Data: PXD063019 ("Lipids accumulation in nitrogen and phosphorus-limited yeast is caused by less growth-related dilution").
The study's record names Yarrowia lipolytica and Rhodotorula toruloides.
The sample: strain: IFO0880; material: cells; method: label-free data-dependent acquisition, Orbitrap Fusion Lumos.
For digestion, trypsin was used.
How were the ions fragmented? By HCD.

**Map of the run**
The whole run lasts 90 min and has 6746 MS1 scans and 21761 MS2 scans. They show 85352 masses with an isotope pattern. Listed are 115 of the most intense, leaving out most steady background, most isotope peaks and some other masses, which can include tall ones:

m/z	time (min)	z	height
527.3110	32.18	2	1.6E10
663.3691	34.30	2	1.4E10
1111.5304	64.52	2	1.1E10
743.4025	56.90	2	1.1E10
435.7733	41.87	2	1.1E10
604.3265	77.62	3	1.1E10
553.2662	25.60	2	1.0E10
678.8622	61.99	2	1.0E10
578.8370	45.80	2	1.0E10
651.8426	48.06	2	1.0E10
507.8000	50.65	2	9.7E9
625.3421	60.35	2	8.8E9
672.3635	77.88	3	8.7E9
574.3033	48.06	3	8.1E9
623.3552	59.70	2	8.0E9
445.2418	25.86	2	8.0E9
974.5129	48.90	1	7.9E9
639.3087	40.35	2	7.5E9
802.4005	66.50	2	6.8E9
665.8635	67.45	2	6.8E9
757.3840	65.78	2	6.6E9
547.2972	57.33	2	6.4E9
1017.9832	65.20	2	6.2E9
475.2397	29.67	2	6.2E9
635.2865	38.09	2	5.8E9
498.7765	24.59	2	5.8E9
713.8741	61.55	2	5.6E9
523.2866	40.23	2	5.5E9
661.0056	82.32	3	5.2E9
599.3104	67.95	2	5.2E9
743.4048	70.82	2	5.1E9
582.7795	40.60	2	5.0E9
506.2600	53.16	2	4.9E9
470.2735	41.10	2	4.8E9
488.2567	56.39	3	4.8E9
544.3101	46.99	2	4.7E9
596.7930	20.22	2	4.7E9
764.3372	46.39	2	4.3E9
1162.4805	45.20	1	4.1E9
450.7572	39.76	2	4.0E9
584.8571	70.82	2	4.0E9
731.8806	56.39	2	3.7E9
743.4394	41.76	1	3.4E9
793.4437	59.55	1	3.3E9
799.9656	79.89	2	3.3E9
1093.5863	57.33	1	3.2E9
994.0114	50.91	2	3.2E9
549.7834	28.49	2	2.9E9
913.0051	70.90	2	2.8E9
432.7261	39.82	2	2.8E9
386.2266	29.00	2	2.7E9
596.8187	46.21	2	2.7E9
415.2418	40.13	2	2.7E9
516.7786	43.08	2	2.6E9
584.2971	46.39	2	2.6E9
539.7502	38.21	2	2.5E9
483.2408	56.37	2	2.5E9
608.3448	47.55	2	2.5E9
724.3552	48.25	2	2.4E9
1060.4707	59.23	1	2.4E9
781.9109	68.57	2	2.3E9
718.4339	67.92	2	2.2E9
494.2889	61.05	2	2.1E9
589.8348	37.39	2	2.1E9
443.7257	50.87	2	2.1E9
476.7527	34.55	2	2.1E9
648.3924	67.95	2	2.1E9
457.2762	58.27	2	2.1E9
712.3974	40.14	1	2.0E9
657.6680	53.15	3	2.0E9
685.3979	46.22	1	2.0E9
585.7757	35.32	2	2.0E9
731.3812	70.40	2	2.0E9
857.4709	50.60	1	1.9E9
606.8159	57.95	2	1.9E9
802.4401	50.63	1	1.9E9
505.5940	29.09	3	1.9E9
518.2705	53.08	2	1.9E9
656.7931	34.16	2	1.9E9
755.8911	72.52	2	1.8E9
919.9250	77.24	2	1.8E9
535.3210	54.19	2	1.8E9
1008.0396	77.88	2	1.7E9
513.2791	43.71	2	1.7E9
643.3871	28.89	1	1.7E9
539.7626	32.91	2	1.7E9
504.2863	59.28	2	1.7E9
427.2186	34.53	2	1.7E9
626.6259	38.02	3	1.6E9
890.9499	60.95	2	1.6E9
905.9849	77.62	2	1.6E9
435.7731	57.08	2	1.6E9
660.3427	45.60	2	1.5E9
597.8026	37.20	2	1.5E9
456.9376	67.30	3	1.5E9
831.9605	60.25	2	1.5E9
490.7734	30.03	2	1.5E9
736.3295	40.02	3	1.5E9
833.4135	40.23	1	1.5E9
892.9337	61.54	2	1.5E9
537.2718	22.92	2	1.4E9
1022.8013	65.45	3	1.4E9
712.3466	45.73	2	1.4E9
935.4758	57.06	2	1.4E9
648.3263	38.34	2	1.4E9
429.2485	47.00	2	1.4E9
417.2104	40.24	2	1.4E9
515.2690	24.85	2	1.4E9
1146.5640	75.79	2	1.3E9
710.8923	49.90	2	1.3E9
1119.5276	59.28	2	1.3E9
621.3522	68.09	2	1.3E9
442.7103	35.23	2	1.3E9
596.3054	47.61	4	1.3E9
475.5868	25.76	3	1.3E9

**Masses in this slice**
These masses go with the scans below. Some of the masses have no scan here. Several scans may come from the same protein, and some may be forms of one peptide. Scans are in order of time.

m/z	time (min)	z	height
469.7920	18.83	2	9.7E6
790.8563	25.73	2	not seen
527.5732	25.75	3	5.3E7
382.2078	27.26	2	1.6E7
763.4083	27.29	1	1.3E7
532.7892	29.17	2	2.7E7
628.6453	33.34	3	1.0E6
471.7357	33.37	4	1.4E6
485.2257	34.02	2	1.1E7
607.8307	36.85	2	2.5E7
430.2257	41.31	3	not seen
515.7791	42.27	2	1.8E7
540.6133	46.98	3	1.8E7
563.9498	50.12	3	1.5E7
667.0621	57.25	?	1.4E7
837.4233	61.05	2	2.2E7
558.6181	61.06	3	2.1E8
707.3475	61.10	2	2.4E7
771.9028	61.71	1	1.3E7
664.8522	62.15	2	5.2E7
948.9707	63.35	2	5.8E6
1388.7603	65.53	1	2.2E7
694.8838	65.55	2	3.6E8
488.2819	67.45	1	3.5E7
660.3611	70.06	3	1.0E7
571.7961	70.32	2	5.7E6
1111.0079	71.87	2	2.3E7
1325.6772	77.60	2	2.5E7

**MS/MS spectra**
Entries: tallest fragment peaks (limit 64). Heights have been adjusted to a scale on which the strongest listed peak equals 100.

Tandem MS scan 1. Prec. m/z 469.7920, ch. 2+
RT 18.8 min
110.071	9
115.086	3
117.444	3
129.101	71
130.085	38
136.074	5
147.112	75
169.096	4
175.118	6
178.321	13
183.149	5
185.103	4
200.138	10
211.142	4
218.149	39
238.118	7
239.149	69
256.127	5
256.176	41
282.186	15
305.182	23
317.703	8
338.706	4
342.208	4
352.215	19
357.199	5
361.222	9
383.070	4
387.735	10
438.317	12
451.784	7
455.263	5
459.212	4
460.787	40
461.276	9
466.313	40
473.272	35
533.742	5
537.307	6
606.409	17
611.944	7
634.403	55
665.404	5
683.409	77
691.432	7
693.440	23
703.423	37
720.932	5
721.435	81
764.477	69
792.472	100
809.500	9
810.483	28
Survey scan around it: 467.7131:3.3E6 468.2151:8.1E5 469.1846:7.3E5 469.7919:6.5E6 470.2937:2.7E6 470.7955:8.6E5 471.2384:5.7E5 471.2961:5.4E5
Annotation: 147.112 (y1), 218.149 (y2), 305.182 (y3), 473.272 (y5), 683.409 (y7), 342.208 (y7^2), 256.176 (b2), 466.313 (b4), 282.186 (b5^2), 634.403 (b6), 317.703 (b6^2), 721.435 (b7), 361.222 (b7^2), 792.472 (b8), 129.101 (y1-H2O), 130.085 (y1-NH3), 200.138 (y2-H2O), 455.263 (y5-H2O), 665.404 (y7-H2O), 239.149 (b2-NH3), 703.423 (b7-H2O), 352.215 (b7-H2O^2), 387.735 (b8-H2O^2), 438.317 (a4), 606.409 (a6), 693.440 (a7), 764.477 (a8), 460.787 (precursor-H2O^2), 461.276 (precursor-NH3^2), 169.096 (internal-PA), 183.149 (internal-PL-CO), 211.142 (internal-PL), 238.118 (internal-PAS-H2O), 256.127 (internal-PAS)
Possible identities:
1) VRPLPASAK (high)

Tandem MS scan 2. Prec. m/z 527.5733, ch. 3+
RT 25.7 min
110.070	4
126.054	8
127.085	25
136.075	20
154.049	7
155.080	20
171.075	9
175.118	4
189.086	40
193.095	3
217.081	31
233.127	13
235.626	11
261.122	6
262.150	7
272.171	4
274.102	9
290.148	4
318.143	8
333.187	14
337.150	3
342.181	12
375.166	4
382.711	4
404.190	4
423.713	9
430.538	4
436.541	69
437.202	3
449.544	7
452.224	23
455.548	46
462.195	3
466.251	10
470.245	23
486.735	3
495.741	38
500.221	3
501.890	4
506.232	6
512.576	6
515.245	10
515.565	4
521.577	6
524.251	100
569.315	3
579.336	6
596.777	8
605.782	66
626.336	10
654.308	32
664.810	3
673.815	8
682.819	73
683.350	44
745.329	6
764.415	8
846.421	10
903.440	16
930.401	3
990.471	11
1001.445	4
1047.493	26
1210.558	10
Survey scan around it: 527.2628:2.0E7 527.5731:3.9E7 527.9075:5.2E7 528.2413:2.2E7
Annotation: 175.118 (y1), 262.150 (y2), 333.187 (y3), 470.245 (y4), 235.626 (y4^2), 569.315 (y5), 626.336 (y6), 683.350 (y7), 342.181 (y7^2), 846.421 (y8), 423.713 (y8^2), 903.440 (y9), 452.224 (y9^2), 990.471 (y10), 495.741 (y10^2), 1047.493 (y11), 524.251 (y11^2), 1210.558 (y12), 605.782 (y12^2), 654.308 (y13^2), 436.541 (y13^3), 682.819 (y14^2), 455.548 (y14^3), 217.081 (b2), 274.102 (b3), 486.735 (y10-H2O^2), 515.245 (y11-H2O^2), 596.777 (y12-H2O^2), 673.815 (y14-H2O^2), 189.086 (a2), 127.085 (internal-GP-CO), 155.080 (internal-GP), 233.127 (internal-PY-CO), 261.122 (internal-PY), 318.143 (internal-GPY), 375.166 (internal-GPYG), 462.195 (internal-PYGSG), 110.070 (immonium H), 136.075 (immonium Y)
Possible identities:
1) SEGPYGSGYGGVHASR (high)

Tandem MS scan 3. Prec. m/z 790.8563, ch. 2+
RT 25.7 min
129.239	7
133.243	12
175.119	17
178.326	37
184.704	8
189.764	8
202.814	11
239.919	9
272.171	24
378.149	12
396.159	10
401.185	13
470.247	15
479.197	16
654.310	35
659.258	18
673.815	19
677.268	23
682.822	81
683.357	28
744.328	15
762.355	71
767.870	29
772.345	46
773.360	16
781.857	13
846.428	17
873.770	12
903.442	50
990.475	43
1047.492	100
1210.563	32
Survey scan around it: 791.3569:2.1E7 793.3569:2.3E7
Same neutral mass as scan 2, at another charge and at about the same time. The peaks in common include scan 2's y7, y8, y9, y10, y11, y12, y13^2 and y14^2.
Annotation: 175.119 (y1), 470.247 (y4), 683.357 (y7), 846.428 (y8), 903.442 (y9), 990.475 (y10), 1047.492 (y11), 1210.563 (y12), 654.310 (y13^2), 682.822 (y14^2), 673.815 (y14-H2O^2), 781.857 (precursor-H2O^2)
Possible identities:
1) SEGPYGSGYGGVHASR (high)

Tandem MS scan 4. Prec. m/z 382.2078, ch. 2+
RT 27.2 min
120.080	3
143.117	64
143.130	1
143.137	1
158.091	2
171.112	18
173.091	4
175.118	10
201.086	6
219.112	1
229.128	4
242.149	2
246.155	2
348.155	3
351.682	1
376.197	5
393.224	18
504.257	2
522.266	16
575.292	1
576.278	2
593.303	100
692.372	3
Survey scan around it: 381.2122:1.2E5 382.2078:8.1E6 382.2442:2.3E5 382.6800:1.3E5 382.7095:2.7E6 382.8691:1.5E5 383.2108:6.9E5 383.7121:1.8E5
Annotation: 175.118 (y1), 246.155 (y2), 393.224 (y3), 522.266 (y4), 593.303 (y5), 692.372 (y6), 171.112 (b2), 242.149 (b3), 158.091 (y1-NH3), 229.128 (y2-NH3), 376.197 (y3-NH3), 504.257 (y4-H2O), 575.292 (y5-H2O), 576.278 (y5-NH3), 143.117 (a2), 173.091 (internal-AE-CO), 201.086 (internal-AE), 219.112 (internal-FA), 348.155 (internal-AEF), 120.080 (immonium F)
Possible identities:
1) AVAEFAR (high)

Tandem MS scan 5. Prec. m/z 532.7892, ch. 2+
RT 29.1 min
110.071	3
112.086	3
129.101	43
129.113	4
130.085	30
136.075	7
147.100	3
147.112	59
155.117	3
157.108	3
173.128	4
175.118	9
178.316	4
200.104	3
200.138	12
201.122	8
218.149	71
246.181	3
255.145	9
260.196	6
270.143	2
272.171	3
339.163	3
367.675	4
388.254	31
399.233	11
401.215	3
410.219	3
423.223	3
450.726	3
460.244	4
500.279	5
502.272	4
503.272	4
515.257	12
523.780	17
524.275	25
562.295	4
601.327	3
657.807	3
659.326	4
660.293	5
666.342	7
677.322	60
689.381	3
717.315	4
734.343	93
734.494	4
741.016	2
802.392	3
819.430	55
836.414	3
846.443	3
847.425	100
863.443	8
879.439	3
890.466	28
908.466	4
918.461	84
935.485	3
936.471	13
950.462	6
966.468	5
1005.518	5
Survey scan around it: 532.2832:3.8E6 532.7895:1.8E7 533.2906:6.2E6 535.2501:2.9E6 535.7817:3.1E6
Annotation: 147.112 (y1), 218.149 (y2), 388.254 (y4), 666.342 (y6), 908.466 (y8), 399.233 (b3), 562.295 (b4), 677.322 (b5), 339.163 (b5^2), 734.343 (b6), 367.675 (b6^2), 847.425 (b7), 918.461 (b8), 129.101 (y1-H2O), 130.085 (y1-NH3), 200.138 (y2-H2O), 201.122 (y2-NH3), 660.293 (b5-NH3), 717.315 (b6-NH3), 450.726 (b8-H2O^2), 129.113 (a1), 819.430 (a7), 890.466 (a8), 523.780 (precursor-H2O^2), 524.275 (precursor-NH3^2), 112.086 (immonium R-NH3), 136.075 (immonium Y)
Possible identities:
1) RIEYDGIAK (high)

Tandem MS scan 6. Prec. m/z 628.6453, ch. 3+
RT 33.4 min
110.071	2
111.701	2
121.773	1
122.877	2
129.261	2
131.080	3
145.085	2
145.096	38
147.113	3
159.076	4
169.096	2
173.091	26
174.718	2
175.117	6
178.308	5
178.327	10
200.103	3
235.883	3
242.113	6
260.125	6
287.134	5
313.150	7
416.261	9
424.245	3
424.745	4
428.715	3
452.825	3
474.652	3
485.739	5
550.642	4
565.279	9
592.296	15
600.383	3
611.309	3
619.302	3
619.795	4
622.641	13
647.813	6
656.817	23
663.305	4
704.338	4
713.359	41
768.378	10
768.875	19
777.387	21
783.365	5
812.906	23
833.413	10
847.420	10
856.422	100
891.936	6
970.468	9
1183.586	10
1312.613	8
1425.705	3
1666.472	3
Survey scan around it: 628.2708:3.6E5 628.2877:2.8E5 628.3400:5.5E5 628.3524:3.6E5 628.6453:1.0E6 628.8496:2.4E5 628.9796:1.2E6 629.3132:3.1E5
Annotation: 147.113 (y1), 663.305 (y5), 833.413 (y7), 970.468 (y8), 485.739 (y8^2), 1183.586 (y11), 592.296 (y11^2), 1312.613 (y12), 656.817 (y12^2), 1425.705 (y13), 713.359 (y13^2), 777.387 (y14^2), 812.906 (y15^2), 856.422 (y16^2), 891.936 (y17^2), 173.091 (b2), 260.125 (b3), 611.309 (b13^2), 647.813 (y12-H2O^2), 768.378 (y14-H2O^2), 768.875 (y14-NH3^2), 847.420 (y16-H2O^2), 242.113 (b3-H2O), 313.150 (b4-H2O), 145.096 (a2), 622.641 (precursor-H2O^3), 131.080 (internal-AS-CO), 159.076 (internal-AS), 200.103 (internal-AQ), 287.134 (internal-SAQ), 110.071 (immonium H)
Possible identities:
1) TASAQLEGGVHGLHSYEK (high)

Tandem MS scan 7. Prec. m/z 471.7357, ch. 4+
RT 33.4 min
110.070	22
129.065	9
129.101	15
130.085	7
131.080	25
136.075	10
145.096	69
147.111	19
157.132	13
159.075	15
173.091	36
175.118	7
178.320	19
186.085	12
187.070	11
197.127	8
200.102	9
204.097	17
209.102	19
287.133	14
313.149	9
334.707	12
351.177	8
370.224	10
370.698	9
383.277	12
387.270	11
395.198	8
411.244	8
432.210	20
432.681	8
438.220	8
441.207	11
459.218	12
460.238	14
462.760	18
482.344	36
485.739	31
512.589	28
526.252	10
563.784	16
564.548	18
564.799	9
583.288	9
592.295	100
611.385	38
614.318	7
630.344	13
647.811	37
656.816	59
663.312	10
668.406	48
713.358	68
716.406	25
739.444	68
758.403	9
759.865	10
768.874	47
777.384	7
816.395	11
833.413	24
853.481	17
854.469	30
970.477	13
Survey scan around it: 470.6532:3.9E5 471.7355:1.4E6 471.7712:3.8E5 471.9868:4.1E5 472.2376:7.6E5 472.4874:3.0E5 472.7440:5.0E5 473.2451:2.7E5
The same neutral mass as scan 6, in a different charge state and at about the same time. The peaks in common include that scan's y5, y7, y8, y8^2, y11^2, y12^2, y13^2 and y14^2.
Annotation: 147.111 (y1), 526.252 (y4), 663.312 (y5), 833.413 (y7), 970.477 (y8), 485.739 (y8^2), 563.784 (y10^2), 592.295 (y11^2), 395.198 (y11^3), 656.816 (y12^2), 713.358 (y13^2), 777.384 (y14^2), 173.091 (b2), 459.218 (b5), 129.101 (y1-H2O), 130.085 (y1-NH3), 583.288 (y11-H2O^2), 647.811 (y12-H2O^2), 768.874 (y14-NH3^2), 313.149 (b4-H2O), 441.207 (b5-H2O), 145.096 (a2), 131.080 (internal-AS-CO), 159.075 (internal-AS), 187.070 (internal-EG), 200.102 (internal-AQ), 287.133 (internal-SAQ), 351.177 (internal-GGVH), 110.070 (immonium H), 136.075 (immonium Y)
Possible identities:
1) TASAQLEGGVHGLHSYEK (high)

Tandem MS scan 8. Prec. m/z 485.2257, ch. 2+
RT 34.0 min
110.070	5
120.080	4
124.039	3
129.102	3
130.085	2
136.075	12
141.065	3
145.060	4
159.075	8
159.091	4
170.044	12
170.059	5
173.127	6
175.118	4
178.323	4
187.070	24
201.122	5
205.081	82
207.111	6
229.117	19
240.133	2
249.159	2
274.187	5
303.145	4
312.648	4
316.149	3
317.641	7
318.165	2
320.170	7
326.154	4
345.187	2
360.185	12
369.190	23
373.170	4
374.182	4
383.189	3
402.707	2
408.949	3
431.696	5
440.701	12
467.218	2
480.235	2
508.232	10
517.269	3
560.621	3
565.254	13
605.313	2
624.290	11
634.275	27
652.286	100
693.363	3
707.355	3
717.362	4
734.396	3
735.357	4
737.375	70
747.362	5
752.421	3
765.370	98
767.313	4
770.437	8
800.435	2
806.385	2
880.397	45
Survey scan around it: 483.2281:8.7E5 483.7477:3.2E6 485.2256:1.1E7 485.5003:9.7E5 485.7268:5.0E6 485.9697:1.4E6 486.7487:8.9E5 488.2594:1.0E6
Annotation: 205.081 (y2), 318.165 (y3), 806.385 (y8), 320.170 (b2), 508.232 (b4), 565.254 (b5), 652.286 (b6), 765.370 (b7), 383.189 (b7^2), 880.397 (b8), 440.701 (b8^2), 187.070 (y2-H2O), 303.145 (b2-NH3), 634.275 (b6-H2O), 317.641 (b6-H2O^2), 747.362 (b7-H2O), 374.182 (b7-H2O^2), 431.696 (b8-H2O^2), 480.235 (a4), 624.290 (a6), 737.375 (a7), 145.060 (internal-GS), 173.127 (internal-SI-CO), 201.122 (internal-SI), 229.117 (internal-ID), 316.149 (internal-SID), 373.170 (internal-GSID), 136.075 (immonium Y)
Possible identities:
1) YRGMGSIDA (high)

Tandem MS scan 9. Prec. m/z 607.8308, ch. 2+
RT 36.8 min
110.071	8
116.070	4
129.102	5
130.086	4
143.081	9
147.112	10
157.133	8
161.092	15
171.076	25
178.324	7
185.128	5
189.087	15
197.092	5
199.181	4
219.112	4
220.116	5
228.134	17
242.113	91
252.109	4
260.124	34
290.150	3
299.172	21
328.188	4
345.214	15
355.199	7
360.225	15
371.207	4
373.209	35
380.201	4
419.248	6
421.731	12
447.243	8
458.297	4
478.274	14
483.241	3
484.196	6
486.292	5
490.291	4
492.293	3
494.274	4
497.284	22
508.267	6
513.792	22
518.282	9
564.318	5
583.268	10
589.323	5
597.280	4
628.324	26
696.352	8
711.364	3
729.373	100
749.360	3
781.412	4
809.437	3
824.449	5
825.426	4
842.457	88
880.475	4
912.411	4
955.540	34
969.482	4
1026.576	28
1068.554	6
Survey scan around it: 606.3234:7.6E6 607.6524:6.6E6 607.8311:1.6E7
Annotation: 147.112 (y1), 360.225 (y3), 497.284 (y4), 628.324 (y5), 729.373 (y6), 842.457 (y7), 421.731 (y7^2), 955.540 (y8), 478.274 (y8^2), 1026.576 (y9), 513.792 (y9^2), 564.318 (y10^2), 189.087 (b2), 260.124 (b3), 373.209 (b4), 486.292 (b5), 969.482 (b9), 1068.554 (b10), 129.102 (y1-H2O), 130.086 (y1-NH3), 711.364 (y6-H2O), 824.449 (y7-H2O), 825.426 (y7-NH3), 171.076 (b2-H2O), 242.113 (b3-H2O), 355.199 (b4-H2O), 161.092 (a2), 345.214 (a4), 458.297 (a5), 157.133 (internal-AL-CO), 185.128 (internal-AL), 252.109 (internal-HN), 483.241 (internal-ITMH), 484.196 (internal-TMHN), 110.071 (immonium H)
Possible identities:
1) STALITMHNVK (high)

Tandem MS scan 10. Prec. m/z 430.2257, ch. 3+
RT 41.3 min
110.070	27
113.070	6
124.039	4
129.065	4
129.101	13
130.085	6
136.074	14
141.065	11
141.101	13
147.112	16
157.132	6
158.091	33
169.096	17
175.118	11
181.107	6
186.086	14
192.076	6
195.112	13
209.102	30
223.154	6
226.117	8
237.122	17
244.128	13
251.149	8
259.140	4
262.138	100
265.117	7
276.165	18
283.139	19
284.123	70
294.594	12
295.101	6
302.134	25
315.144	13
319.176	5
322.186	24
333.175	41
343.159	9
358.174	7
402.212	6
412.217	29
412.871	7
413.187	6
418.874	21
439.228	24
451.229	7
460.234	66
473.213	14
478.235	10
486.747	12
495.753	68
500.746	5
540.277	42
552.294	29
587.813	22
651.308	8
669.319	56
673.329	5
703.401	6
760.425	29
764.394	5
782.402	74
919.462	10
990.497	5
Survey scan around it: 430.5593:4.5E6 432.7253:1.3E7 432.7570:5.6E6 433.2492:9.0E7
Annotation: 175.118 (y1), 276.165 (y2), 439.228 (y3), 540.277 (y4), 669.319 (y5), 782.402 (y6), 919.462 (y7), 460.234 (y7^2), 990.497 (y8), 495.753 (y8^2), 552.294 (y9^2), 587.813 (y10^2), 186.086 (b2), 259.140 (y2-NH3), 651.308 (y5-H2O), 764.394 (y6-H2O), 451.229 (y7-H2O^2), 486.747 (y8-H2O^2), 158.091 (a2), 181.107 (internal-AH-CO), 209.102 (internal-AH), 223.154 (internal-HL-CO), 237.122 (internal-TY-CO), 251.149 (internal-HL), 265.117 (internal-TY), 322.186 (internal-LAH), 110.070 (immonium H), 136.074 (immonium Y)
Possible identities:
1) NALAHLETYTR (high)

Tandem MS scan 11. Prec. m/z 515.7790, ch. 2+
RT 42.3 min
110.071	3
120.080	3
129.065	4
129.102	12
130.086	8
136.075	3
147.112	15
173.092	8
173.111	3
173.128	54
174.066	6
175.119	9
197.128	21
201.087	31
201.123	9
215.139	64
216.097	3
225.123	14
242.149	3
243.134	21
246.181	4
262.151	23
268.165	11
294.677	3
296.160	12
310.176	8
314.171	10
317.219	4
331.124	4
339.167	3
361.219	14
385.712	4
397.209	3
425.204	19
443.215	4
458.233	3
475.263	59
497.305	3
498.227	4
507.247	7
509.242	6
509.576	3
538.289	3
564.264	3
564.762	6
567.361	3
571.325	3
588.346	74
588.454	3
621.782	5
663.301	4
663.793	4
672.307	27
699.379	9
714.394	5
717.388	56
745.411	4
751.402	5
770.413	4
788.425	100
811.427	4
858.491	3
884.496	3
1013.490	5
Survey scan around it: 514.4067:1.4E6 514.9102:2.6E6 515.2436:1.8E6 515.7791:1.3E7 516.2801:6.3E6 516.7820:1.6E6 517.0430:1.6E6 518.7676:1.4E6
Annotation: 175.119 (y1), 262.151 (y2), 361.219 (y3), 475.263 (y4), 588.346 (y5), 294.677 (y5^2), 717.388 (y6), 788.425 (y7), 243.134 (b2), 314.171 (b3), 443.215 (b4), 458.233 (y4-NH3), 571.325 (y5-NH3), 699.379 (y6-H2O), 770.413 (y7-H2O), 385.712 (y7-H2O^2), 225.123 (b2-H2O), 296.160 (b3-H2O), 425.204 (b4-H2O), 538.289 (b5-H2O), 751.402 (b7-H2O), 215.139 (a2), 173.092 (internal-AE-CO), 201.087 (internal-AE)
Possible identities:
1) ELAELNVSR (high)

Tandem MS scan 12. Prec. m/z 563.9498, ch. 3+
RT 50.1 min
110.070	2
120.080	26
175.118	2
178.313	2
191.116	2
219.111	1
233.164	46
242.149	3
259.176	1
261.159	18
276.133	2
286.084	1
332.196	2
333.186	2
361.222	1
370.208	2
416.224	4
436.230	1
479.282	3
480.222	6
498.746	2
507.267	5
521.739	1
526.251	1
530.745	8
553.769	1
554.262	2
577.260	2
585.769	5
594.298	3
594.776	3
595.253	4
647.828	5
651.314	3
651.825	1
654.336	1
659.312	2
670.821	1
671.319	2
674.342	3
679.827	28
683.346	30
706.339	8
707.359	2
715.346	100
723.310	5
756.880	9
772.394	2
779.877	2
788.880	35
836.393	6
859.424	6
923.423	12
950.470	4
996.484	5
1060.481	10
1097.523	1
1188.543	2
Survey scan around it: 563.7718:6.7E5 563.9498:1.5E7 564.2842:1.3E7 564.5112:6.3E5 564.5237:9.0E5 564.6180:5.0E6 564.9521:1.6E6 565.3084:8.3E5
Annotation: 175.118 (y1), 333.186 (y3), 480.222 (y4), 595.253 (y5), 723.310 (y6), 836.393 (y7), 923.423 (y8), 1060.481 (y9), 530.745 (y9^2), 1188.543 (y10), 594.776 (y10^2), 651.314 (y11^2), 679.827 (y12^2), 715.346 (y13^2), 788.880 (y14^2), 261.159 (b2), 332.196 (b3), 416.224 (y4-CH4SO), 659.312 (y6-CH4SO), 772.394 (y7-CH4SO), 859.424 (y8-CH4SO), 996.484 (y9-CH4SO), 498.746 (y9-CH4SO^2), 521.739 (y9-H2O^2), 585.769 (y10-H2O^2), 647.828 (y12-CH4SO^2), 671.319 (y12-NH3^2), 683.346 (y13-CH4SO^2), 706.339 (y13-H2O^2), 756.880 (y14-CH4SO^2), 779.877 (y14-H2O^2), 670.821 (b12-NH3^2), 233.164 (a2), 191.116 (internal-FA-CO), 219.111 (internal-FA), 242.149 (internal-LQ), 276.133 (internal-FAG), 370.208 (internal-AGLQ), 436.230 (internal-GLQH), 110.070 (immonium H), 120.080 (immonium F)
Possible identities:
1) LFAGLQHSLQDM[+15.9949]GTR (high)

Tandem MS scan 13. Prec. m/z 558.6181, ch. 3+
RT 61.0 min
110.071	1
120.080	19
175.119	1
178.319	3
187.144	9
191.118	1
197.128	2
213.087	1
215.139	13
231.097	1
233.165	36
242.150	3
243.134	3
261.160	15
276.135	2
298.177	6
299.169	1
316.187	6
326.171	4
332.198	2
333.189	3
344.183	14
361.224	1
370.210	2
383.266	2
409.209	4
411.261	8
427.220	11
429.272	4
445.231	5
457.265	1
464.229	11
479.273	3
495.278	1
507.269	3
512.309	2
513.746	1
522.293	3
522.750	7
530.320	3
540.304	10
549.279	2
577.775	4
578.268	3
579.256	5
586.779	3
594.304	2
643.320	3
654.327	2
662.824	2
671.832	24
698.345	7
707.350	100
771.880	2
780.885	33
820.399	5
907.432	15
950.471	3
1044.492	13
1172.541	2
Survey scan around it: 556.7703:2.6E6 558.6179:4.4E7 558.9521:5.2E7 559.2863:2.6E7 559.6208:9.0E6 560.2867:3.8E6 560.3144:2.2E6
Relative to scan 12, this peptide measures about 16.00 Da lighter. Recurring here: scan 12's b2, b3, y1 and y3. Shifted by that mass: scan 12's y4 to 464.229, y5 to 579.256, y7 to 820.399, y8 to 907.432, y9 to 1044.492.
Annotation: 175.119 (y1), 333.189 (y3), 464.229 (y4), 579.256 (y5), 820.399 (y7), 907.432 (y8), 1044.492 (y9), 522.750 (y9^2), 1172.541 (y10), 586.779 (y10^2), 643.320 (y11^2), 671.832 (y12^2), 707.350 (y13^2), 780.885 (y14^2), 261.160 (b2), 332.198 (b3), 513.746 (y9-H2O^2), 577.775 (y10-H2O^2), 578.268 (y10-NH3^2), 698.345 (y13-H2O^2), 771.880 (y14-H2O^2), 662.824 (b12-NH3^2), 233.165 (a2), 242.150 (internal-LQ), 276.135 (internal-FAG), 370.210 (internal-AGLQ), 110.071 (immonium H), 120.080 (immonium F)
Possible identities:
1) LFAGLQHSLQDMGTR (high)

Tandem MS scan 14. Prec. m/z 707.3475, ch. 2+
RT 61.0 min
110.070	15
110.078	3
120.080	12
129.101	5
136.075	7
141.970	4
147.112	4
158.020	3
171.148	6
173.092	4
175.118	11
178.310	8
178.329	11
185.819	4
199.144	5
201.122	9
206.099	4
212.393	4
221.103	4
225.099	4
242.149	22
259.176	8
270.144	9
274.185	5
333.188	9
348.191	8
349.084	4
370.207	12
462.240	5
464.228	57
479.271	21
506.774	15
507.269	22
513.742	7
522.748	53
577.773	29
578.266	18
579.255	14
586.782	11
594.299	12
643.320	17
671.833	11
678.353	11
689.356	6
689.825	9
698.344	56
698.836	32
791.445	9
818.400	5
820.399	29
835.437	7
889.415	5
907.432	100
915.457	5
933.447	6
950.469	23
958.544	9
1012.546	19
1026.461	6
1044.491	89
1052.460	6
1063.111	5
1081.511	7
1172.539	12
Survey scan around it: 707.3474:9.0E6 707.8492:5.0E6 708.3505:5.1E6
Relative to scan 13, the neutral mass is about 260.15 Da lighter. The peaks in common include scan 13's y7, y8, y9, y9^2, y10, y10^2, y11^2 and y12^2.
Annotation: 175.118 (y1), 333.188 (y3), 464.228 (y4), 579.255 (y5), 820.399 (y7), 907.432 (y8), 1044.491 (y9), 522.748 (y9^2), 1172.539 (y10), 586.782 (y10^2), 643.320 (y11^2), 671.833 (y12^2), 242.149 (b3), 370.207 (b4), 507.269 (b5), 594.299 (b6), 835.437 (b8), 950.469 (b9), 1081.511 (b10), 889.415 (y8-H2O), 513.742 (y9-H2O^2), 577.773 (y10-H2O^2), 578.266 (y10-NH3^2), 933.447 (b9-NH3), 479.271 (a5), 698.344 (precursor-H2O^2), 698.836 (precursor-NH3^2), 201.122 (internal-SL), 225.099 (internal-HS), 110.070 (immonium H)
Possible identities:
1) AGLQHSLQDMGTR (high)

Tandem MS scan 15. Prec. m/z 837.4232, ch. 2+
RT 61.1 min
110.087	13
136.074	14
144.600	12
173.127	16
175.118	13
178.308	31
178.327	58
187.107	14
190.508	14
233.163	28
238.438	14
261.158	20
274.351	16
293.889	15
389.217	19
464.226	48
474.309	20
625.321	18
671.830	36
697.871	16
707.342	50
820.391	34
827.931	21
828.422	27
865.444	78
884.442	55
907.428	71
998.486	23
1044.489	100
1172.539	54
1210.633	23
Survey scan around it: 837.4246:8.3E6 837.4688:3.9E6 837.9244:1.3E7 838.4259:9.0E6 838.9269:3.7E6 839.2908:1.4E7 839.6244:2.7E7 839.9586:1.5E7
The same neutral mass as scan 13, at another charge and at about the same time. Recurring here: scan 13's y1, y4, y7, y8, y9, y10, y12^2 and y13^2.
Annotation: 175.118 (y1), 464.226 (y4), 820.391 (y7), 907.428 (y8), 1044.489 (y9), 1172.539 (y10), 671.830 (y12^2), 707.342 (y13^2), 261.158 (b2), 389.217 (b4), 1210.633 (b11), 233.163 (a2), 828.422 (precursor-H2O^2)
Possible identities:
1) LFAGLQHSLQDMGTR (high)

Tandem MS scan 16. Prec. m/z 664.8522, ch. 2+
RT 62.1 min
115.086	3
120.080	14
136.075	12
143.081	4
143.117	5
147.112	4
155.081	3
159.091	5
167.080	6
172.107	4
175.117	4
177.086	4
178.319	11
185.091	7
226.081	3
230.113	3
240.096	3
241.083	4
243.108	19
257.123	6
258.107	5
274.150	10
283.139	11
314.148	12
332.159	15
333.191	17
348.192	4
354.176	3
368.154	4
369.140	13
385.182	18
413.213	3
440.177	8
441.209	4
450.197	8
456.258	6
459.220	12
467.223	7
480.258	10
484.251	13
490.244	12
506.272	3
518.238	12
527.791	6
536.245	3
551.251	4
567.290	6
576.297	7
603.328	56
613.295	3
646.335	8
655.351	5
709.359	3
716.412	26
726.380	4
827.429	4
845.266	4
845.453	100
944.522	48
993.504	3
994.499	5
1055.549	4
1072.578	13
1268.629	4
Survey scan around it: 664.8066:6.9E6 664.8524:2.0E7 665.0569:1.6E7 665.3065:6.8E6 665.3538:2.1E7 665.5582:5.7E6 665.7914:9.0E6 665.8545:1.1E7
Annotation: 175.117 (y1), 506.272 (y4), 603.328 (y5), 716.412 (y6), 845.453 (y7), 944.522 (y8), 1072.578 (y9), 143.081 (b2), 257.123 (b3), 385.182 (b4), 484.251 (b5), 613.295 (b6), 726.380 (b7), 1055.549 (y9-NH3), 527.791 (y9-H2O^2), 240.096 (b3-NH3), 368.154 (b4-NH3), 467.223 (b5-NH3), 709.359 (b7-NH3), 115.086 (a2), 456.258 (a5), 167.080 (internal-PS-H2O), 185.091 (internal-PS), 243.108 (internal-NQ), 314.148 (internal-ANQ), 413.213 (internal-ANQV)
Possible identities:
1) AANQVELPSMLR (high)

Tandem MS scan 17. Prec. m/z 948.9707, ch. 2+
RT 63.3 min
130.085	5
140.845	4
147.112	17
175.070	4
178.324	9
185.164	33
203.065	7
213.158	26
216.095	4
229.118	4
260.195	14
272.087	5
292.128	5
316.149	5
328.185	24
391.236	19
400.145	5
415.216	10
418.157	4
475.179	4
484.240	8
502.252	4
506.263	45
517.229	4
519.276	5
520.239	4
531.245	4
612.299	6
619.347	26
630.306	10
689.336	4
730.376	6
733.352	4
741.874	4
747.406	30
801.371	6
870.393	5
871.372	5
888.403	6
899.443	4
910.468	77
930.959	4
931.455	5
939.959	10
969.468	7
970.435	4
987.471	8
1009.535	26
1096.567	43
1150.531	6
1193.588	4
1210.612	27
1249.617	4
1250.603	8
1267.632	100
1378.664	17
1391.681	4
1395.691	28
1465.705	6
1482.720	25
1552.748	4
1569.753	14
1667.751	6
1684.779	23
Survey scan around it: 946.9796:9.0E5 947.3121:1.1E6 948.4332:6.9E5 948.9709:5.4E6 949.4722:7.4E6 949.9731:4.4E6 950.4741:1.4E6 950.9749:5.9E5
Annotation: 147.112 (y1), 260.195 (y2), 391.236 (y3), 506.263 (y4), 619.347 (y5), 747.406 (y6), 910.468 (y7), 1009.535 (y8), 1096.567 (y9), 1210.612 (y10), 1267.632 (y11), 1395.691 (y12), 1482.720 (y13), 1569.753 (y14), 1684.779 (y15), 899.443 (y16^2), 213.158 (b2), 328.185 (b3), 415.216 (b4), 502.252 (b5), 630.306 (b6), 801.371 (b8), 888.403 (b9), 987.471 (b10), 1150.531 (b11), 1391.681 (b13), 130.085 (y1-NH3), 730.376 (y6-NH3), 1193.588 (y10-NH3), 1249.617 (y11-H2O), 1250.603 (y11-NH3), 1378.664 (y12-NH3), 1465.705 (y13-NH3), 733.352 (y13-NH3^2), 1667.751 (y15-NH3), 484.240 (b5-H2O), 612.299 (b6-H2O), 870.393 (b9-H2O), 871.372 (b9-NH3), 969.468 (b10-H2O), 970.435 (b10-NH3), 185.164 (a2), 939.959 (precursor-H2O^2), 175.070 (internal-SS), 203.065 (internal-DS), 216.095 (internal-SQ), 229.118 (internal-LD), 292.128 (internal-YQ), 316.149 (internal-LDS), 418.157 (internal-DSSQ), 520.239 (internal-YQID)
Possible identities:
1) VLDSSQGNSVYQIDMIK (high)

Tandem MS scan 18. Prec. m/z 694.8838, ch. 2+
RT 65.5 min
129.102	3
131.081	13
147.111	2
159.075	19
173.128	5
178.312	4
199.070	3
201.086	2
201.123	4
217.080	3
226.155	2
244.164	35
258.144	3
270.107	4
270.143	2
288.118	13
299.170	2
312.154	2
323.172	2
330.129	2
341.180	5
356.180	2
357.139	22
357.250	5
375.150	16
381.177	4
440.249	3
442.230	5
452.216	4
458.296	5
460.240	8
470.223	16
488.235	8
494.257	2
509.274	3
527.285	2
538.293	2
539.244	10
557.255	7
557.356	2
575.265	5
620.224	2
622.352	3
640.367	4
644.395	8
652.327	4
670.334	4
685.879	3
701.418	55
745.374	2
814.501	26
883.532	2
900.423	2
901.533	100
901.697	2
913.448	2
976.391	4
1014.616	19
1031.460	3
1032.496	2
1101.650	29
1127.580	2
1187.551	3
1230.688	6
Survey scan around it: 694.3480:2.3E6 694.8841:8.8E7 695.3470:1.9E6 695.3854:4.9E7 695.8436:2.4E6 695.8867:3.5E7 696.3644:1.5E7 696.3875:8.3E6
Annotation: 147.111 (y1), 244.164 (y2), 357.250 (y3), 458.296 (y4), 644.395 (y6), 701.418 (y7), 814.501 (y8), 901.533 (y9), 1014.616 (y10), 1101.650 (y11), 1230.688 (y12), 159.075 (b2), 288.118 (b3), 375.150 (b4), 488.235 (b5), 575.265 (b6), 745.374 (b8), 129.102 (y1-H2O), 226.155 (y2-H2O), 883.532 (y9-H2O), 270.107 (b3-H2O), 357.139 (b4-H2O), 470.223 (b5-H2O), 557.255 (b6-H2O), 670.334 (b7-H2O), 1127.580 (b12-H2O), 131.081 (a2), 460.240 (a5), 685.879 (precursor-H2O^2), 173.128 (internal-SI-CO), 199.070 (internal-ES-H2O), 201.086 (internal-AE), 201.123 (internal-SI), 217.080 (internal-ES), 258.144 (internal-SLG)
Possible identities:
1) SAESISLGSVTLPK (high)

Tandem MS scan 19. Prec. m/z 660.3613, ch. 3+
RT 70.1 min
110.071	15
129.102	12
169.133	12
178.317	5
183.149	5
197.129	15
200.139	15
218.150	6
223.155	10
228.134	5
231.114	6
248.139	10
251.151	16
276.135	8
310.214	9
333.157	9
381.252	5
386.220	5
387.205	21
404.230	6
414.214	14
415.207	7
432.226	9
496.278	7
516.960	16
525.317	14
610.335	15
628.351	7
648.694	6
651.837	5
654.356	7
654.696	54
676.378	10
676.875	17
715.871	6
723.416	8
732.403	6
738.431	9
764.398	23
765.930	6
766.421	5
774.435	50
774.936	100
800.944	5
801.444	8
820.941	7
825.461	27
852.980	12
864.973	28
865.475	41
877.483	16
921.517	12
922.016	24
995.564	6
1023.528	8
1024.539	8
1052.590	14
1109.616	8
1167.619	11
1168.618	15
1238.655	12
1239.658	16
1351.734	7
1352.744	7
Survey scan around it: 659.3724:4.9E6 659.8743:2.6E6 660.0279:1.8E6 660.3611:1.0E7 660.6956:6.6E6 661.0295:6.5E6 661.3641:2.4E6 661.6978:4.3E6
Annotation: 218.150 (y2), 525.317 (y5), 738.431 (y7), 825.461 (y8), 995.564 (y10), 1052.590 (y11), 1167.619 (y12), 1238.655 (y13), 1351.734 (y14), 676.378 (y14^2), 774.435 (y16^2), 276.135 (b2), 333.157 (b3), 432.226 (b4), 628.351 (b6), 129.102 (y1-H2O), 200.139 (y2-H2O), 404.230 (y8-H2O^2), 921.517 (y9-NH3), 765.930 (y16-NH3^2), 414.214 (b4-H2O), 610.335 (b6-H2O), 723.416 (b7-H2O), 1023.528 (b11-H2O), 248.139 (a2), 654.356 (precursor-H2O^3), 654.696 (precursor-NH3^3), 228.134 (internal-GGI), 310.214 (internal-PVI), 381.252 (internal-PVIA), 496.278 (internal-PVIAD), 110.071 (immonium H), 1024.539 (b11-H2O 13C), 1168.618 (y12 13C), 1239.658 (y13 13C), 1352.744 (y14 13C)
Possible identities:
1) QFGVPVIADGGISNVGHIAK (high)

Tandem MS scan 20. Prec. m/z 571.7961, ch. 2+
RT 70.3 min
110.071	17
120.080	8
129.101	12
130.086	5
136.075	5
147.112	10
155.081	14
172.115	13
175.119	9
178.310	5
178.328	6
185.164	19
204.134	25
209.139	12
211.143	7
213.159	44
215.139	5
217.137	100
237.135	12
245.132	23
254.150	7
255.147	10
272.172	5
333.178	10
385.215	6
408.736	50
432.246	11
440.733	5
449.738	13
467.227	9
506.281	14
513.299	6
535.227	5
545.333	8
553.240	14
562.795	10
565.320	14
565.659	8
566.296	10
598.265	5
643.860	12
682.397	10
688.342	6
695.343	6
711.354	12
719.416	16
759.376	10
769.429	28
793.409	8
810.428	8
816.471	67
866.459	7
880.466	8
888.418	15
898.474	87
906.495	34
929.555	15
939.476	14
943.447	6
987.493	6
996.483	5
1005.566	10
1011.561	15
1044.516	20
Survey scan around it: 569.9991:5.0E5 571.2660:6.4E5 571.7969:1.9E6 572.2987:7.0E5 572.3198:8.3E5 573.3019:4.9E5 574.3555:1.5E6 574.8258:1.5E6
Annotation: no assignments
Possible identities: none found

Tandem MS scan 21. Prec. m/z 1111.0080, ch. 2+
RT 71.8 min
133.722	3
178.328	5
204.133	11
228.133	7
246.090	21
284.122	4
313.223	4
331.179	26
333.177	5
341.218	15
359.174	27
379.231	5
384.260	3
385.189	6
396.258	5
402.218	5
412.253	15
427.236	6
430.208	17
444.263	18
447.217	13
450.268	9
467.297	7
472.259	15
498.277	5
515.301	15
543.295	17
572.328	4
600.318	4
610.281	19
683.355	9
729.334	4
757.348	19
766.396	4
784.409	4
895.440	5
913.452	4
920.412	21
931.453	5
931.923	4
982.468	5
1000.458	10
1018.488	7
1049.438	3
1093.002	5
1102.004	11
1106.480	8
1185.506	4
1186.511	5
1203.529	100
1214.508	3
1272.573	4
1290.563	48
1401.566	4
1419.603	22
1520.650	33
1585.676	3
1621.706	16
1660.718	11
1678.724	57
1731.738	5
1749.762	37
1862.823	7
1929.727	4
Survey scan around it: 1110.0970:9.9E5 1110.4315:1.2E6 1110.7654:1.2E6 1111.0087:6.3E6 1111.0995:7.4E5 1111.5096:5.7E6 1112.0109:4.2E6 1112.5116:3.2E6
Annotation: 204.133 (y2), 333.177 (y3), 447.217 (y4), 610.281 (y5), 757.348 (y6), 920.412 (y7), 1106.480 (y9), 1203.529 (y10), 1290.563 (y11), 1419.603 (y12), 1520.650 (y13), 1621.706 (y14), 1678.724 (y15), 1749.762 (y16), 1862.823 (y17), 931.923 (y17^2), 246.090 (b3), 359.174 (b4), 472.259 (b5), 543.295 (b6), 600.318 (b7), 931.453 (b10), 1018.488 (b11), 1185.506 (y10-H2O), 1186.511 (y10-NH3), 1660.718 (y15-H2O), 1731.738 (y16-H2O), 683.355 (b8-H2O), 784.409 (b9-H2O), 913.452 (b10-H2O), 331.179 (a4), 444.263 (a5), 515.301 (a6), 1102.004 (precursor-H2O^2), 228.133 (internal-GGL), 284.122 (internal-PGE), 341.218 (internal-GGLL)
Possible identities:
1) MGGLLAGTTESPGEYFYNEGK (high)

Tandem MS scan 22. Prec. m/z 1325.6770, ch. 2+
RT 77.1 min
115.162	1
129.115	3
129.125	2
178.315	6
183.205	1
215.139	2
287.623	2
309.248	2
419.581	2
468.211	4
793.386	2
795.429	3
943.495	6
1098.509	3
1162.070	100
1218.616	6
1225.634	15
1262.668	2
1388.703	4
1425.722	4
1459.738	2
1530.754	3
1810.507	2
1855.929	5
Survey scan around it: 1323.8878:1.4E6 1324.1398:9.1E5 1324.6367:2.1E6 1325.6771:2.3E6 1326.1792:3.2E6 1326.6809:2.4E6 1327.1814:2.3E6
Annotation: 943.495 (y8), 1225.634 (y11), 1388.703 (y12), 1459.738 (y13), 1530.754 (y14), 1855.929 (y17), 1162.070 (y22^2), 1218.616 (y23^2), 215.139 (b2), 795.429 (b8), 1262.668 (b13), 1425.722 (b14), 468.211 (internal-PPSGE), 129.115 (immonium R)
Possible identities:
1) TLLPPSGEPVEAAYPGQPVEVTGWR (fairly high)

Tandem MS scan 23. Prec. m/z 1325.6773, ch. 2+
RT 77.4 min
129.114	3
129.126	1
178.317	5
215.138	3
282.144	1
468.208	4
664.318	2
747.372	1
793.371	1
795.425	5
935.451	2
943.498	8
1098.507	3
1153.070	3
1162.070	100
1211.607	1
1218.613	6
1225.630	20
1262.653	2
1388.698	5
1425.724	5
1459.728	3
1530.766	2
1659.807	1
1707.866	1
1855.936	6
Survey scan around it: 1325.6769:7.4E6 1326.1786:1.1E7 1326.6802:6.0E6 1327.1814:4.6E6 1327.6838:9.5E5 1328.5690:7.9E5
The same precursor as scan 22 and at about the same time. Shared peaks include that scan's y8, y11, y12, y13, y14, y17, y22^2 and y23^2.
Annotation: 747.372 (y6), 943.498 (y8), 1225.630 (y11), 1388.698 (y12), 1459.728 (y13), 1530.766 (y14), 1659.807 (y15), 1855.936 (y17), 1162.070 (y22^2), 1218.613 (y23^2), 215.138 (b2), 795.425 (b8), 1262.653 (b13), 1425.724 (b14), 1707.866 (b17), 1153.070 (y22-H2O^2), 282.144 (internal-PPS), 468.208 (internal-PPSGE), 129.114 (immonium R)
Possible identities:
1) TLLPPSGEPVEAAYPGQPVEVTGWR (fairly high)

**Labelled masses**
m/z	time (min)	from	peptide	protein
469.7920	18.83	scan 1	VRPLPASAK	RNA pol II accessory factor, Cdc73 family-domain containing protein (A0A0K3CRG5)
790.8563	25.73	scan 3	SEGPYGSGYGGVHASR	P-loop containing nucleoside triphosphate hydrolase protein (A0A2S9ZWE1)
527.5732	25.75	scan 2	SEGPYGSGYGGVHASR	P-loop containing nucleoside triphosphate hydrolase protein (A0A2S9ZWE1)
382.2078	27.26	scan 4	AVAEFAR	Inosine-5'-monophosphate dehydrogenase (A0A0K3CAJ2)
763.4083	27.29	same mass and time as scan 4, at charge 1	AVAEFAR	Inosine-5'-monophosphate dehydrogenase (A0A0K3CAJ2)
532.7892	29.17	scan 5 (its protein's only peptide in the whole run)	RIEYDGIAK	BY PROTMAP: gi|647397946|emb|CDR41404.1| RHTO0S06e01530g1_1 [Rhodosporidium toruloides] (A0A0K3C846) (rests on one peptide)
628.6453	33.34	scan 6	TASAQLEGGVHGLHSYEK	Inosine-5'-monophosphate dehydrogenase (A0A0K3CAJ2)
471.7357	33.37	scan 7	TASAQLEGGVHGLHSYEK	Inosine-5'-monophosphate dehydrogenase (A0A0K3CAJ2)
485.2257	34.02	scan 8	YRGMGSIDA	Inosine-5'-monophosphate dehydrogenase (A0A0K3CAJ2)
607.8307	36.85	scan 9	STALITMHNVK	RNA pol II accessory factor, Cdc73 family-domain containing protein (A0A0K3CRG5)
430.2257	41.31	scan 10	NALAHLETYTR	Inosine-5'-monophosphate dehydrogenase (A0A0K3CAJ2)
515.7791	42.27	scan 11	ELAELNVSR	P-loop containing nucleoside triphosphate hydrolase protein (A0A2S9ZWE1)
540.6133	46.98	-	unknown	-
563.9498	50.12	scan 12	LFAGLQHSLQDM[+15.9949]GTR	Inosine-5'-monophosphate dehydrogenase (A0A0K3CAJ2)
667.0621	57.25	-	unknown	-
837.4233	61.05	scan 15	LFAGLQHSLQDMGTR	Inosine-5'-monophosphate dehydrogenase (A0A0K3CAJ2)
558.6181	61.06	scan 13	LFAGLQHSLQDMGTR	Inosine-5'-monophosphate dehydrogenase (A0A0K3CAJ2)
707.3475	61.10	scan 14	AGLQHSLQDMGTR	Inosine-5'-monophosphate dehydrogenase (A0A0K3CAJ2)
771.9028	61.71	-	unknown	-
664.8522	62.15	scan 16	AANQVELPSMLR	Tr-type G domain-containing protein (A0A2T0AE85)
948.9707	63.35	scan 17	VLDSSQGNSVYQIDMIK	Inosine-5'-monophosphate dehydrogenase (A0A0K3CAJ2)
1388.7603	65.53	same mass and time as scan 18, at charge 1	SAESISLGSVTLPK	RNA pol II accessory factor, Cdc73 family-domain containing protein (A0A0K3CRG5)
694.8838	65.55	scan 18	SAESISLGSVTLPK	RNA pol II accessory factor, Cdc73 family-domain containing protein (A0A0K3CRG5)
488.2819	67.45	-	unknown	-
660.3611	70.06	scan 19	QFGVPVIADGGISNVGHIAK	Inosine-5'-monophosphate dehydrogenase (A0A0K3CAJ2)
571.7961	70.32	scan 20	unknown	-
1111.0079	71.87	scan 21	MGGLLAGTTESPGEYFYNEGK	Inosine-5'-monophosphate dehydrogenase (A0A0K3CAJ2)
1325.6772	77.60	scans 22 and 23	TLLPPSGEPVEAAYPGQPVEVTGWR	Tr-type G domain-containing protein (A0A2T0AE85)

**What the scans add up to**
- Scans 1, 9 and 18: 3 peptides of RNA pol II accessory factor, Cdc73 family-domain containing protein (FGENESH: predicted gene_15.227, A0A0K3CRG5). These scans cover residues 35-48, 126-134 and 272-282 of its 452 residues.
- Scans 2, 3 and 11: 2 peptides of P-loop containing nucleoside triphosphate hydrolase protein (AAT19DRAFT_11721, A0A2S9ZWE1). These scans cover residues 1501-1509 and 1595-1610 of its 1638 residues.
- Scans 4, 6, 7, 8, 10, 12, 13, 14, 15, 17, 19 and 21: 9 peptides of Inosine-5'-monophosphate dehydrogenase (FGENESH: predicted gene_1.27, A0A0K3CAJ2). These scans cover residues 8-18, 277-293, 354-380, 391-411, 416-424, 477-491 and 511-528 of its 532 residues.
- Scans 16, 22 and 23: 2 peptides of Tr-type G domain-containing protein (AAT19DRAFT_13326, A0A2T0AE85). These scans cover residues 314-325 and 641-665 of its 965 residues.